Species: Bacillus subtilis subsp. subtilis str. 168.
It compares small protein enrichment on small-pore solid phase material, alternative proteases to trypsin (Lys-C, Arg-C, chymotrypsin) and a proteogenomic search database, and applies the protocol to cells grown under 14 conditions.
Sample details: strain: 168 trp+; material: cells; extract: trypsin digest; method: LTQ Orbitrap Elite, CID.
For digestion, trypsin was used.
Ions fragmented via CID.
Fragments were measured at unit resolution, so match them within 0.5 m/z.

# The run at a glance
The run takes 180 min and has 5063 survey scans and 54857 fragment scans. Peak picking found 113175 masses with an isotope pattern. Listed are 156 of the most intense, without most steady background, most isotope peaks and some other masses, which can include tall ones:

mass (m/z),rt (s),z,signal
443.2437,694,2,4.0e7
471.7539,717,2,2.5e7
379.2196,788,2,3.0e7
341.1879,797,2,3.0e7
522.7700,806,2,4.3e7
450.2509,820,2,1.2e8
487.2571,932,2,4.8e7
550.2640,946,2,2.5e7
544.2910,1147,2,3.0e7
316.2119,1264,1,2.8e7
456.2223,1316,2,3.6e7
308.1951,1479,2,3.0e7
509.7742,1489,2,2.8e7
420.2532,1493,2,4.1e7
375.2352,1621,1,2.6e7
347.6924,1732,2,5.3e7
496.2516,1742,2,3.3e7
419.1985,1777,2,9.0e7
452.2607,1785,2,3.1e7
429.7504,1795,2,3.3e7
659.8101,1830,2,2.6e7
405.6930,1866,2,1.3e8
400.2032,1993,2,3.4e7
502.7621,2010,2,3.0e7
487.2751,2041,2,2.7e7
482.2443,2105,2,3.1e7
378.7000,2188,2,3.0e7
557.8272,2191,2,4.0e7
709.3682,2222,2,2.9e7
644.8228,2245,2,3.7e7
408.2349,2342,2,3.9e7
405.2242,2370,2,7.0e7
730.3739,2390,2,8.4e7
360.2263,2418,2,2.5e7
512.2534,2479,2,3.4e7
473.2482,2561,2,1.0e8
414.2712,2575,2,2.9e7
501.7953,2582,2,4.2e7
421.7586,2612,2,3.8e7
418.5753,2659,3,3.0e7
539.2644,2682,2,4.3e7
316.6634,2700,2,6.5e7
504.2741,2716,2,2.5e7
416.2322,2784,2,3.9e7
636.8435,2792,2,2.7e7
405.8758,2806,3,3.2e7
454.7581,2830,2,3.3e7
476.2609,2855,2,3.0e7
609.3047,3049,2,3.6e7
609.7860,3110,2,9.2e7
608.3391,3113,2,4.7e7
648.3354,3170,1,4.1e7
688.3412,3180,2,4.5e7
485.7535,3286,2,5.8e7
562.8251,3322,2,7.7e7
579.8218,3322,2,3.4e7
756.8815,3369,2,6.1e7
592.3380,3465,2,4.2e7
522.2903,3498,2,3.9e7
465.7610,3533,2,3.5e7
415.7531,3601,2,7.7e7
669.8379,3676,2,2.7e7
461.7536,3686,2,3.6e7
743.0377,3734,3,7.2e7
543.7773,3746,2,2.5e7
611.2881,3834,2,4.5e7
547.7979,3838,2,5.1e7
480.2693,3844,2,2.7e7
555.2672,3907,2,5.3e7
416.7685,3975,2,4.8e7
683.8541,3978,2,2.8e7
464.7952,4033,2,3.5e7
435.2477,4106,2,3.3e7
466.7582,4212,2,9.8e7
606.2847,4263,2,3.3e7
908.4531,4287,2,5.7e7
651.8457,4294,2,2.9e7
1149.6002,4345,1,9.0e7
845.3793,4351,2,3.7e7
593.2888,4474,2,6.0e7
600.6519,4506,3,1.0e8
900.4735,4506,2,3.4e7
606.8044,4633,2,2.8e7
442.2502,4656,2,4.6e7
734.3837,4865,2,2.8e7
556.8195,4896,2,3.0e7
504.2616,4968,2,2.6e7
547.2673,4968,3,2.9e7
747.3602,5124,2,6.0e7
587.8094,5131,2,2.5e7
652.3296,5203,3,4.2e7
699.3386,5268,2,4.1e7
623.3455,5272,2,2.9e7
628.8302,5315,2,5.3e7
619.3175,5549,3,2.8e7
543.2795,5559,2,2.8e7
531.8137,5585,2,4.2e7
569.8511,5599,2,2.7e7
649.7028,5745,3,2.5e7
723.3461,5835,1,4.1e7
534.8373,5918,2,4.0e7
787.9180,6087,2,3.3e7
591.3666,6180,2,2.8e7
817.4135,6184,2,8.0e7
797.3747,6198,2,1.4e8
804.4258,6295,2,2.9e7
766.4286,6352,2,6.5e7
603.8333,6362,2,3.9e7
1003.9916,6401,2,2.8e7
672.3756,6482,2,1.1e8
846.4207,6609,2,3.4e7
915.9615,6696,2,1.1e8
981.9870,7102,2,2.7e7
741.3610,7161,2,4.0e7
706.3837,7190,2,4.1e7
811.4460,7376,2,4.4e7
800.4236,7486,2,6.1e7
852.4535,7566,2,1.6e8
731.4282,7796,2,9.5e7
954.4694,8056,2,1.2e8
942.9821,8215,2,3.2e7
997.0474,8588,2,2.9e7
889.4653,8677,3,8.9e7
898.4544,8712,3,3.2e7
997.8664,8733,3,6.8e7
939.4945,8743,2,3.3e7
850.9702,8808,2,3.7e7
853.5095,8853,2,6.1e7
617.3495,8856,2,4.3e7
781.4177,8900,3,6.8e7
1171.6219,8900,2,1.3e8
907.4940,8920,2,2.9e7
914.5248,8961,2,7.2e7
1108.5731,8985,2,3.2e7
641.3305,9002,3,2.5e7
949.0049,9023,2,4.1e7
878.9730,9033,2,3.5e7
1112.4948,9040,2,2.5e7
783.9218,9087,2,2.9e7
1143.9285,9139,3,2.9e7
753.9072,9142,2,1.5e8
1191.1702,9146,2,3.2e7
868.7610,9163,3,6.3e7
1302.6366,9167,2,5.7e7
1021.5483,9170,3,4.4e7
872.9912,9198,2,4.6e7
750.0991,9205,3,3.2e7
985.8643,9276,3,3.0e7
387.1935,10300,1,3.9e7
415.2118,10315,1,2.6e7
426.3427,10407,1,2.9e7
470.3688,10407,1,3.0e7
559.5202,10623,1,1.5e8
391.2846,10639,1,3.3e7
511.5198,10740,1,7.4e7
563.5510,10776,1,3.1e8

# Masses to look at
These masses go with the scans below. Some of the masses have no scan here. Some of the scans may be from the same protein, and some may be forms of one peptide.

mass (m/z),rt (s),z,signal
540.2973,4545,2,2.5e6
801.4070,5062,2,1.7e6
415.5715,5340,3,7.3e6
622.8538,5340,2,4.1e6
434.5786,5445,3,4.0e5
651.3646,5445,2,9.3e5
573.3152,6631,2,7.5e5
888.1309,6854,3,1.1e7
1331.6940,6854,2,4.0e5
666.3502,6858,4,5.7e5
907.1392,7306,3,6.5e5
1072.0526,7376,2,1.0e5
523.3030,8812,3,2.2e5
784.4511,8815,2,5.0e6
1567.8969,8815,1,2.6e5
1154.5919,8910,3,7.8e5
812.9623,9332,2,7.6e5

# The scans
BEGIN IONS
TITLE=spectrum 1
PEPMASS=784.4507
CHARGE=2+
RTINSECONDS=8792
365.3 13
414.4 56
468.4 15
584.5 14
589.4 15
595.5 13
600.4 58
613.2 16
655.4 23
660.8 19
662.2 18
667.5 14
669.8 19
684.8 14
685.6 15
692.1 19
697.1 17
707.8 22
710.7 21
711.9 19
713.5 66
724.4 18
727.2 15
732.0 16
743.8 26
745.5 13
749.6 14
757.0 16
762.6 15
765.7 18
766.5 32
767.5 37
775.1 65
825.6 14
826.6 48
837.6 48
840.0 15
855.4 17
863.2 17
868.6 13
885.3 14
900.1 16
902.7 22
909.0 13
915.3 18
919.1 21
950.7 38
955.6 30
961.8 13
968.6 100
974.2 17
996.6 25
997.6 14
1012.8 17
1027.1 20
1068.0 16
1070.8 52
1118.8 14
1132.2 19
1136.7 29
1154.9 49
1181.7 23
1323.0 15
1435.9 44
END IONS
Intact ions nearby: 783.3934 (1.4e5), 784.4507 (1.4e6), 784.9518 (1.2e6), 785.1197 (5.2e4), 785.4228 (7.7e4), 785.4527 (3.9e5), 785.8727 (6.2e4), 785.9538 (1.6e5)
Peak assignments: 414.4 (y4) | 600.4 (y6) | 713.5 (y7) | 826.6 (y8) | 955.6 (y9) | 968.6 (b9) | 1154.9 (b11) | 1435.9 (b14) | 595.5 (b6-H2O) | 724.4 (b7-H2O) | 837.6 (b8-H2O) | 950.7 (b9-H2O) | 1136.7 (b11-H2O) | 775.1 (precursor-H2O^2+)
Potential peptides:
#1 IVSVTLELLGEPALN	high

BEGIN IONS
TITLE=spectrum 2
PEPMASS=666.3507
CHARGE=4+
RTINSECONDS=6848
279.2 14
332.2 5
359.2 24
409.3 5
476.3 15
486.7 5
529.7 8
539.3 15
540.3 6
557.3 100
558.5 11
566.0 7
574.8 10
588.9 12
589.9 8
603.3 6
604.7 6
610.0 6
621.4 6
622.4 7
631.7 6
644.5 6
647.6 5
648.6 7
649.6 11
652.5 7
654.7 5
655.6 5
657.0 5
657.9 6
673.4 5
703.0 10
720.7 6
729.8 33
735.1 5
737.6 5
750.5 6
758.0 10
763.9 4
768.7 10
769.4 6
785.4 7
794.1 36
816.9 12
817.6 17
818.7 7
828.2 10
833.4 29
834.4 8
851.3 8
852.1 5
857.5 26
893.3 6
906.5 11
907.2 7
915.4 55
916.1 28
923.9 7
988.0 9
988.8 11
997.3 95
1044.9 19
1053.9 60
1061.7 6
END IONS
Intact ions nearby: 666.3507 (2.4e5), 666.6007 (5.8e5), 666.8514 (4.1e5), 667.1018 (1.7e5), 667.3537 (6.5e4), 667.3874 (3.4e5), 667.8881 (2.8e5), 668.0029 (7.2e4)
Peak assignments: 359.2 (y3) | 557.3 (y5) | 279.2 (y5^2+) | 833.4 (y7) | 758.0 (y13^2+) | 816.9 (y22^3+) | 621.4 (b6) | 817.6 (b8) | 1061.7 (b10) | 574.8 (b11^2+) | 729.8 (b14^2+) | 794.1 (b15^2+) | 915.4 (b17^2+) | 997.3 (b18^2+) | 1053.9 (b19^2+) | 652.5 (y6-H2O) | 906.5 (b17-H2O^2+) | 988.0 (b18-H2O^2+) | 558.5 (y5 iso1) | 818.7 (b8 iso1) | 834.4 (y7 iso1)
Potential peptides:
#1 ITAPHTPVPFSPVLEDQYLPTPDK	high

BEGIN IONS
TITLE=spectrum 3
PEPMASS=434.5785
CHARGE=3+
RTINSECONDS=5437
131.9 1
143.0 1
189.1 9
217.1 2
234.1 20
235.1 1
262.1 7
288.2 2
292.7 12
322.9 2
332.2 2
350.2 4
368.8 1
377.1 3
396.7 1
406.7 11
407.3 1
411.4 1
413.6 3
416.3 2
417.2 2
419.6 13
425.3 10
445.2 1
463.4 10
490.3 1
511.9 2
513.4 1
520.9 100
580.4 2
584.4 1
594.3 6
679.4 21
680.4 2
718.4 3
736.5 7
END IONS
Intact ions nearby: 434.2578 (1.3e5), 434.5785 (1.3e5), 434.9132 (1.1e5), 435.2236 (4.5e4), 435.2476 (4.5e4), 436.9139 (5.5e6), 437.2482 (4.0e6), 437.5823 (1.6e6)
Peak assignments: 292.7 (y5^2+) | 350.2 (y6^2+) | 406.7 (y7^2+) | 463.4 (y8^2+) | 520.9 (y9^2+) | 594.3 (y10^2+) | 262.1 (b2) | 377.1 (b3) | 189.1 (b3^2+) | 718.4 (b6) | 234.1 (a2 or y6^3+)
Potential peptides:
#1 (cam)-GFDLLDAPIKR	fairly high

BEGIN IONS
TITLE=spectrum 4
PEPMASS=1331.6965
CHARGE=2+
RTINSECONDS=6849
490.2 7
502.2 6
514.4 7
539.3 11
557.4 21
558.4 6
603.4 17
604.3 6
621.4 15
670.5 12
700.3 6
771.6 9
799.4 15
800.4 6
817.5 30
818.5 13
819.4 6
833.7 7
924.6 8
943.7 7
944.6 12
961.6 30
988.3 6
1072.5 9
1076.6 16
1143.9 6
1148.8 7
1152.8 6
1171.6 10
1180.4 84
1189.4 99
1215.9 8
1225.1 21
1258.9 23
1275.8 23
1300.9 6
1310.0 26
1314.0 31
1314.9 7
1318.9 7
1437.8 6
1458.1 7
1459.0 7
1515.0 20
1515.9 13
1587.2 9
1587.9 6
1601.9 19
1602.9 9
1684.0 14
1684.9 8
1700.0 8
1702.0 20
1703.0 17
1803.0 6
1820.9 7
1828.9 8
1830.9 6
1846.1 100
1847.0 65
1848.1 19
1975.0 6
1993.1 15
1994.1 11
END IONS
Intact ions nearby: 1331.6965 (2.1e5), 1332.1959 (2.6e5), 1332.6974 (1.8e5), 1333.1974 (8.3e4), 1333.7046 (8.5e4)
The same neutral mass as scan 2, at another charge and at about the same time. The peaks in common include scan 2's b6, b8, y5 and y7.
Peak assignments: 557.4 (y5) | 670.5 (y6) | 833.7 (y7) | 961.6 (y8) | 1076.6 (y9) | 1318.9 (y11) | 1515.0 (y13) | 1601.9 (y14) | 1846.1 (y16) | 1072.5 (y19^2+) | 1189.4 (y21^2+) | 1225.1 (y22^2+) | 621.4 (b6) | 817.5 (b8) | 1148.8 (b11) | 1458.1 (b14) | 1702.0 (b16) | 1993.1 (b18) | 1152.8 (b21^2+) | 1258.9 (b23^2+) | 539.3 (y5-H2O) | 943.7 (y8-H2O) | 944.6 (y8-NH3) | 1300.9 (y11-H2O) | 1828.9 (y16-NH3) | 1180.4 (y21-H2O^2+) | 502.2 (b5-H2O) | 603.4 (b6-H2O) | 799.4 (b8-H2O) | 1684.0 (b16-H2O) | 1975.0 (b18-H2O) | 558.4 (y5 iso1) | 604.3 (b6-H2O iso1) | 800.4 (b8-H2O iso1) | 818.5 (b8 iso1) | 1459.0 (b14 iso1) | 1515.9 (y13 iso1) | 1602.9 (y14 iso1) | 1684.9 (b16-H2O iso1) | 1703.0 (b16 iso1) | 1847.0 (y16 iso1) | 1994.1 (b18 iso1)
Potential peptides:
#1 ITAPHTPVPFSPVLEDQYLPTPDK	high

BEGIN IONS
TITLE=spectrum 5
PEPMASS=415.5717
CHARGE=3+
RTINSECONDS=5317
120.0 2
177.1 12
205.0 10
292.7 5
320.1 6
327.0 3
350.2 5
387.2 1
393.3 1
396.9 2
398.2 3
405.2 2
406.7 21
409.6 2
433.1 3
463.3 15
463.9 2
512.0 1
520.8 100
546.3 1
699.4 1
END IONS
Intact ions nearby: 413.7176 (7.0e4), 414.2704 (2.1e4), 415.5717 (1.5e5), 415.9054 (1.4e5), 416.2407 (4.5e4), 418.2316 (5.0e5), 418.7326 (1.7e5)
Against scan 3, this peptide measures about 57.02 Da lighter. Shared peaks include scan 3's y5^2+, y6^2+, y7^2+, y8^2+ and y9^2+. Shifted by that mass: that scan's b2 to 205.0, b3 to 320.1.
Peak assignments: 292.7 (y5^2+) | 699.4 (y6) | 350.2 (y6^2+) | 406.7 (y7^2+) | 463.3 (y8^2+) | 520.8 (y9^2+) | 205.0 (b2) | 320.1 (b3) | 433.1 (b4) | 546.3 (b5) | 177.1 (a2)
Potential peptides:
#1 GFDLLDAPIKR	high

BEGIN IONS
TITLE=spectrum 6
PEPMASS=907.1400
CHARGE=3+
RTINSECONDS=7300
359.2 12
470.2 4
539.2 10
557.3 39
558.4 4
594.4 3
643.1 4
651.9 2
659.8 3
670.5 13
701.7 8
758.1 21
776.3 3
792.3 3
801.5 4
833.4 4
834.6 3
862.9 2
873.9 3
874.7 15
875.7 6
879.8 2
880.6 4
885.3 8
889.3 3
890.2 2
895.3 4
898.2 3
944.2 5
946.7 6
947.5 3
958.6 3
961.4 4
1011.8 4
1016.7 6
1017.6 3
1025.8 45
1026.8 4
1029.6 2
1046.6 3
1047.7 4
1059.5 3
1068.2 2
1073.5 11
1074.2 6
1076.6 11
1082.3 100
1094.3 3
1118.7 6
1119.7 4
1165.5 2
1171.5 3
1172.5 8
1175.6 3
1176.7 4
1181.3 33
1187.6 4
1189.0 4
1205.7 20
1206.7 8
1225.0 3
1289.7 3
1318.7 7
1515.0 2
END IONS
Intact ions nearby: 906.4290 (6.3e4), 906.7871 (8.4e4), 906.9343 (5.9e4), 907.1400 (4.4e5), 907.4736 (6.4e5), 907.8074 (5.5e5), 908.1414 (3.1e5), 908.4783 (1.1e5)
Against scan 4, the neutral mass is about 57.02 Da heavier. Shared peaks include that scan's y5, y6, y7, y9 and y11. Moved by the same mass, divided by the ion's charge: scan 4's b8 to 874.7, b21^2+ to 1181.3.
Peak assignments: 359.2 (y3) | 557.3 (y5) | 670.5 (y6) | 833.4 (y7) | 1076.6 (y9) | 1318.7 (y11) | 801.5 (y14^2+) | 874.7 (b8) | 1118.7 (b10) | 651.9 (b12^2+) | 944.2 (b17^2+) | 1025.8 (b18^2+) | 1082.3 (b19^2+) | 1181.3 (b21^2+) | 1059.5 (y9-NH3) | 539.2 (y9^2+ or y5-H2O) | 758.1 (y13^2+ or b14^2+) | 1073.5 (b19-H2O^2+ or b19-NH3^2+) | 1205.7 (y10 or b11) | 558.4 (y5 iso1) | 875.7 (b8 iso1) | 1119.7 (b10 iso1)
Potential peptides:
#1 (cam)-ITAPHTPVPFSPVLEDQYLPTPDK	low

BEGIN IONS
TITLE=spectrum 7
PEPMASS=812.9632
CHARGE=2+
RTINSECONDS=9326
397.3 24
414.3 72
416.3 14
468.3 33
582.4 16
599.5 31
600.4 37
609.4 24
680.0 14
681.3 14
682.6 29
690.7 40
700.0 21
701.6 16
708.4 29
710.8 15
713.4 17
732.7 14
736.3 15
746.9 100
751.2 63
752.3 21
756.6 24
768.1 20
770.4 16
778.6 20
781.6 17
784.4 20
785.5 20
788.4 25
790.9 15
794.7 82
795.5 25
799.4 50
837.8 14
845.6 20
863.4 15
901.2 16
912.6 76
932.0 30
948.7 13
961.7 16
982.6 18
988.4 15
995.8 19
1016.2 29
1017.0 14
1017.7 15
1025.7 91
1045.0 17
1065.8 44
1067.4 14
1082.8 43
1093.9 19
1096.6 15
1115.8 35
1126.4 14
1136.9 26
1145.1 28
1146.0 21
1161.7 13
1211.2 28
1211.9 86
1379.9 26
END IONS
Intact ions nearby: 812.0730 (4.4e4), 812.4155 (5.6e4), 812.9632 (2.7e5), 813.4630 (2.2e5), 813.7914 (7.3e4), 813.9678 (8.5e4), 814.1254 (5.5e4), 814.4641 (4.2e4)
Peak assignments: 414.3 (y4) | 600.4 (y6) | 713.4 (y7) | 912.6 (b8) | 1025.7 (b9) | 1082.8 (b10) | 1211.9 (b11) | 1379.9 (b13) | 397.3 (y4-NH3) | 582.4 (y6-H2O) | 781.6 (b7-H2O)
Potential peptides:
#1 (cam)-IVSVTLELLGEPALN	very low

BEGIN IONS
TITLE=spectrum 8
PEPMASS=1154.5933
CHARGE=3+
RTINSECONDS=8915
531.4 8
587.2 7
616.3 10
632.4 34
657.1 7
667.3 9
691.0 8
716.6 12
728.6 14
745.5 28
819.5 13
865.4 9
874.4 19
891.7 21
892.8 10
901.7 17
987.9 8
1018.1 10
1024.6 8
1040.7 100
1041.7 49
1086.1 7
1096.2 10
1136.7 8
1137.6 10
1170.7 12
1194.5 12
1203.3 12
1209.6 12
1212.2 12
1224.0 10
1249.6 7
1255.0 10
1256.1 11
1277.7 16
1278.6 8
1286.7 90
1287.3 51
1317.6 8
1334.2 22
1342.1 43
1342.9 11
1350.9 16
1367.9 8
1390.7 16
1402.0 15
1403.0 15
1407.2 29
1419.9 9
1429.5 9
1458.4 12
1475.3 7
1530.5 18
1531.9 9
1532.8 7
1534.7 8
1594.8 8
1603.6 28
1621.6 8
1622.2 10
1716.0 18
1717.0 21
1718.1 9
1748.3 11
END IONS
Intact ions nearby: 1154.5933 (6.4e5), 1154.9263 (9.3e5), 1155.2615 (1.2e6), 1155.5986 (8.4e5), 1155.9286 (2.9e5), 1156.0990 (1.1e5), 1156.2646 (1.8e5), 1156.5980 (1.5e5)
Peak assignments: none made
Potential peptides: no confident match

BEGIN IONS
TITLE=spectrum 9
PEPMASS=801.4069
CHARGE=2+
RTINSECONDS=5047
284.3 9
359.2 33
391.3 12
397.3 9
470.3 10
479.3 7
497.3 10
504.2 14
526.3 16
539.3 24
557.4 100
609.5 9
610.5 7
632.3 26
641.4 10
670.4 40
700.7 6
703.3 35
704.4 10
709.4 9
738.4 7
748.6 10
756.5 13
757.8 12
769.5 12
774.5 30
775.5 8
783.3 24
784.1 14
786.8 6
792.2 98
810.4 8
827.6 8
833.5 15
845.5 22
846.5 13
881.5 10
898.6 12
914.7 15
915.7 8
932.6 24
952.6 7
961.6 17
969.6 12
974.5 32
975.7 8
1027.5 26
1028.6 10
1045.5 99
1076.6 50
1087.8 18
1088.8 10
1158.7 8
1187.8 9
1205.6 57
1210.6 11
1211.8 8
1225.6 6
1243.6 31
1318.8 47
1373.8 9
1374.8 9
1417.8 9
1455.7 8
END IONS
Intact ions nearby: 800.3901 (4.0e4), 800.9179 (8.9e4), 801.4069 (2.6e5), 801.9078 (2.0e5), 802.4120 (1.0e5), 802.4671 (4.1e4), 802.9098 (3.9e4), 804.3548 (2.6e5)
Compared with scan 2, the neutral mass is about 1060.57 Da lighter. The peaks in common include that scan's y3, y5 and y7.
Peak assignments: 359.2 (y3) | 557.4 (y5) | 670.4 (y6) | 833.5 (y7) | 961.6 (y8) | 1076.6 (y9) | 1205.6 (y10) | 1318.8 (y11) | 1417.8 (y12) | 709.4 (y12^2+) | 284.3 (b3) | 397.3 (b4) | 526.3 (b5) | 641.4 (b6) | 769.5 (b7) | 932.6 (b8) | 1045.5 (b9) | 1243.6 (b11) | 1455.7 (b13) | 700.7 (y12-H2O^2+) | 1027.5 (b9-H2O) | 1225.6 (b11-H2O) | 792.2 (precursor-H2O^2+)
Potential peptides:
#1 SPVLEDQYLPTPDK	high

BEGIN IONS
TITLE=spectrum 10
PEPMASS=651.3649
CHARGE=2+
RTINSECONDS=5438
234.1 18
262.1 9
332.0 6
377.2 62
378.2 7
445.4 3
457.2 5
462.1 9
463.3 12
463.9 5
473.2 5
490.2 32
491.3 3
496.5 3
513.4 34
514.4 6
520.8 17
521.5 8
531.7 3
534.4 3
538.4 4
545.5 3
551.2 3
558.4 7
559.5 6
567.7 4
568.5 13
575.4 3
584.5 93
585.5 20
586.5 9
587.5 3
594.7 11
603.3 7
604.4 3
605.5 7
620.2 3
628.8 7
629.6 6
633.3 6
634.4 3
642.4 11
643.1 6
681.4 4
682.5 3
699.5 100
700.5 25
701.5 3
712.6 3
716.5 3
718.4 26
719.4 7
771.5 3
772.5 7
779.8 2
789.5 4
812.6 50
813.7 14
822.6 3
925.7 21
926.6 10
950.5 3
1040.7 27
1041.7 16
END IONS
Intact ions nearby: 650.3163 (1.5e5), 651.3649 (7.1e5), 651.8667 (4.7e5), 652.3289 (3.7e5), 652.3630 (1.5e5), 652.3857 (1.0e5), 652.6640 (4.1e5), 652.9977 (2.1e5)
The same neutral mass as scan 3, in a different charge state and at about the same time. Shared peaks include that scan's b2, b3, b6, y8^2+, y9^2+ and y10^2+.
Peak assignments: 513.4 (y4) | 584.5 (y5) | 699.5 (y6) | 812.6 (y7) | 925.7 (y8) | 463.3 (y8^2+) | 1040.7 (y9) | 520.8 (y9^2+) | 594.7 (y10^2+) | 262.1 (b2) | 377.2 (b3) | 490.2 (b4) | 718.4 (b6) | 789.5 (b7) | 496.5 (y4-NH3) | 681.4 (y6-H2O) | 771.5 (b7-H2O) | 234.1 (a2) | 575.4 (a5) | 642.4 (precursor-H2O^2+) | 378.2 (b3 iso1) | 491.3 (b4 iso1) | 514.4 (y4 iso1) | 585.5 (y5 iso1) | 700.5 (y6 iso1) | 719.4 (b6 iso1) | 813.7 (y7 iso1) | 926.6 (y8 iso1) | 1041.7 (y9 iso1)
Potential peptides:
#1 (cam)-GFDLLDAPIKR	medium

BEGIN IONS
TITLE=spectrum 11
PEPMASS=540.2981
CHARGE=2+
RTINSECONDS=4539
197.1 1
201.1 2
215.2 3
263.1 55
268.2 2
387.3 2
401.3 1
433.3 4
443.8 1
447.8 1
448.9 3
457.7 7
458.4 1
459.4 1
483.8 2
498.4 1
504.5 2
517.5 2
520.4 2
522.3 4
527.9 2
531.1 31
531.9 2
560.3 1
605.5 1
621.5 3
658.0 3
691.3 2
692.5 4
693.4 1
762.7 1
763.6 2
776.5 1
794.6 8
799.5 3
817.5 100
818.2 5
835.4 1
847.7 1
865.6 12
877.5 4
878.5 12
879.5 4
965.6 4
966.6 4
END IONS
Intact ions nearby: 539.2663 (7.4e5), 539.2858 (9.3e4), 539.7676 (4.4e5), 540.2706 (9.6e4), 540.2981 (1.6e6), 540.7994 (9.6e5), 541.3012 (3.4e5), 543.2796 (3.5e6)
Relative to scan 4, this peptide measures about 1582.80 Da lighter. Shared peaks include scan 4's b6 and b8. Moved by the same mass, divided by the ion's charge: that scan's y16 to 263.1 (y2 here), y22^2+ to 433.3 (y8^2+ here).
Peak assignments: 263.1 (y2) | 794.6 (y7) | 865.6 (y8) | 433.3 (y8^2+) | 215.2 (b2) | 621.5 (b6) | 817.5 (b8) | 268.2 (b3-H2O) | 799.5 (b8-H2O) | 531.1 (precursor-H2O^2+)
Potential peptides:
#1 ITAPHTPVPF	high

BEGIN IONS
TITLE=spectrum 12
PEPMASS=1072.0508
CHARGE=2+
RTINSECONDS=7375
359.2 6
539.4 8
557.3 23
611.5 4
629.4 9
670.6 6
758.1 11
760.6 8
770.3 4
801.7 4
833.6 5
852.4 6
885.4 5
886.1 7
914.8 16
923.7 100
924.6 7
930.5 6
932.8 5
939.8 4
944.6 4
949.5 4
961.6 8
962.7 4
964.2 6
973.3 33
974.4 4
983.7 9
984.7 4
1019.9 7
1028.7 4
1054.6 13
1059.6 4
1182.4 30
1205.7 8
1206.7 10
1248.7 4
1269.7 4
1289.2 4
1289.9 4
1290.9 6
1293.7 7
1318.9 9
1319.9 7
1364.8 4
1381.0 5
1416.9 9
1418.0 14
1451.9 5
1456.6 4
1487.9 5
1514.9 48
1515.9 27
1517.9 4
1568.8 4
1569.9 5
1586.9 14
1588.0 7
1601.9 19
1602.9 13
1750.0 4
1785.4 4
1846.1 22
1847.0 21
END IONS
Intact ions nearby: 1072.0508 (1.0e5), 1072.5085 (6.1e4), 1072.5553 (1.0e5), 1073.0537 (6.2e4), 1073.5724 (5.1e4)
Relative to scan 2, the neutral mass is about 519.29 Da lighter. Shared peaks include that scan's y3, y5, y7 and y13^2+.
Peak assignments: 359.2 (y3) | 557.3 (y5) | 670.6 (y6) | 833.6 (y7) | 961.6 (y8) | 1205.7 (y10) | 1318.9 (y11) | 1418.0 (y12) | 1514.9 (y13) | 758.1 (y13^2+) | 1601.9 (y14) | 801.7 (y14^2+) | 1846.1 (y16) | 923.7 (y16^2+) | 973.3 (y17^2+) | 629.4 (b6) | 1586.9 (b14) | 539.4 (y5-H2O) | 944.6 (y8-NH3) | 1059.6 (y9-NH3) | 914.8 (y16-H2O^2+) | 611.5 (b6-H2O) | 1293.7 (b12-NH3) | 1568.8 (b14-H2O) | 1569.9 (b14-NH3) | 962.7 (y8 iso1) | 1319.9 (y11 iso1) | 1515.9 (y13 iso1) | 1588.0 (b14 iso1) | 1602.9 (y14 iso1) | 1847.0 (y16 iso1)
Potential peptides:
#1 TPVPFSPVLEDQYLPTPDK	high

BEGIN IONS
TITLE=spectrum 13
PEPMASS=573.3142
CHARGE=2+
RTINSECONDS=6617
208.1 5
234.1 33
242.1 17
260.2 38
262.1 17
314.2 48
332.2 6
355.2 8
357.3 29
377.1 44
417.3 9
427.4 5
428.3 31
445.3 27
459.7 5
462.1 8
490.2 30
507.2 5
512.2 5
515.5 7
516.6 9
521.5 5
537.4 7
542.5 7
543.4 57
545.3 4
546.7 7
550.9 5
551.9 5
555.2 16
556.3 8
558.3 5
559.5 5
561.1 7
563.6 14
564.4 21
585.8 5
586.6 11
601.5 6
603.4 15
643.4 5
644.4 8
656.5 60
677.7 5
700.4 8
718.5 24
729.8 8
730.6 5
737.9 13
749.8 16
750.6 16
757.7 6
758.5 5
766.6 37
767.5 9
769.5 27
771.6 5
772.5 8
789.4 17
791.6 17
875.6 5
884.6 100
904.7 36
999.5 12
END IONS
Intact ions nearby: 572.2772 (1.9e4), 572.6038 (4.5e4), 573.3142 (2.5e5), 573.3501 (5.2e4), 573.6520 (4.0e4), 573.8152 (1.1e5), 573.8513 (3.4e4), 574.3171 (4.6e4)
Relative to scan 3, the neutral mass is about 156.10 Da lighter. The peaks in common include that scan's b2, b3 and b6. Moved by the same mass, divided by the ion's charge: scan 3's y10^2+ to 516.6 (y9^2+ here).
Peak assignments: 260.2 (y2) | 357.3 (y3) | 428.3 (y4) | 543.4 (y5) | 656.5 (y6) | 769.5 (y7) | 884.6 (y8) | 516.6 (y9^2+) | 262.1 (b2) | 377.1 (b3) | 490.2 (b4) | 603.4 (b5) | 718.5 (b6) | 789.4 (b7) | 999.5 (b9) | 700.4 (b6-H2O) | 234.1 (a2) | 564.4 (precursor-H2O^2+)
Potential peptides:
#1 (cam)-GFDLLDAPIK	medium

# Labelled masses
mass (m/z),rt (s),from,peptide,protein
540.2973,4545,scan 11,ITAPHTPVPF,acoB
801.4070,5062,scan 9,SPVLEDQYLPTPDK,acoB
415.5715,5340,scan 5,GFDLLDAPIKR,acoB
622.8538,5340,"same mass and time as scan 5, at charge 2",GFDLLDAPIKR,acoB
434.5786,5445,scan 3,(cam)-GFDLLDAPIKR,acoB
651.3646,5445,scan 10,(cam)-GFDLLDAPIKR (uncertain),"acoB, if the peptide is right"
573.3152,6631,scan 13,(cam)-GFDLLDAPIK (uncertain),"acoB, if the peptide is right"
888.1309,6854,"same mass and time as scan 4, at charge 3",ITAPHTPVPFSPVLEDQYLPTPDK,acoB
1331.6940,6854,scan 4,ITAPHTPVPFSPVLEDQYLPTPDK,acoB
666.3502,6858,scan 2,ITAPHTPVPFSPVLEDQYLPTPDK,acoB
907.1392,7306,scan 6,(cam)-ITAPHTPVPFSPVLEDQYLPTPDK (uncertain),"acoB, if the peptide is right"
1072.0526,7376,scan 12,TPVPFSPVLEDQYLPTPDK,acoB
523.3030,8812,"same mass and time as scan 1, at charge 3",IVSVTLELLGEPALN,acoB
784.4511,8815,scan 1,IVSVTLELLGEPALN,acoB
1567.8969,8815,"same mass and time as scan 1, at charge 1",IVSVTLELLGEPALN,acoB
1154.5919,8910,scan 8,unknown,-
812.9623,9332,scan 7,(cam)-IVSVTLELLGEPALN (only a guess),"acoB, if the peptide is right"

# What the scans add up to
- Scans 1, 2, 3, 4, 5, 9, 11 and 12: 6 peptides of Acetoin:2,6-dichlorophenolindophenol oxidoreductase subunit beta (acoB, O34591). These scans cover residues 293-342 of its 342 residues. Scans 6, 7, 10 and 13 may belong here too.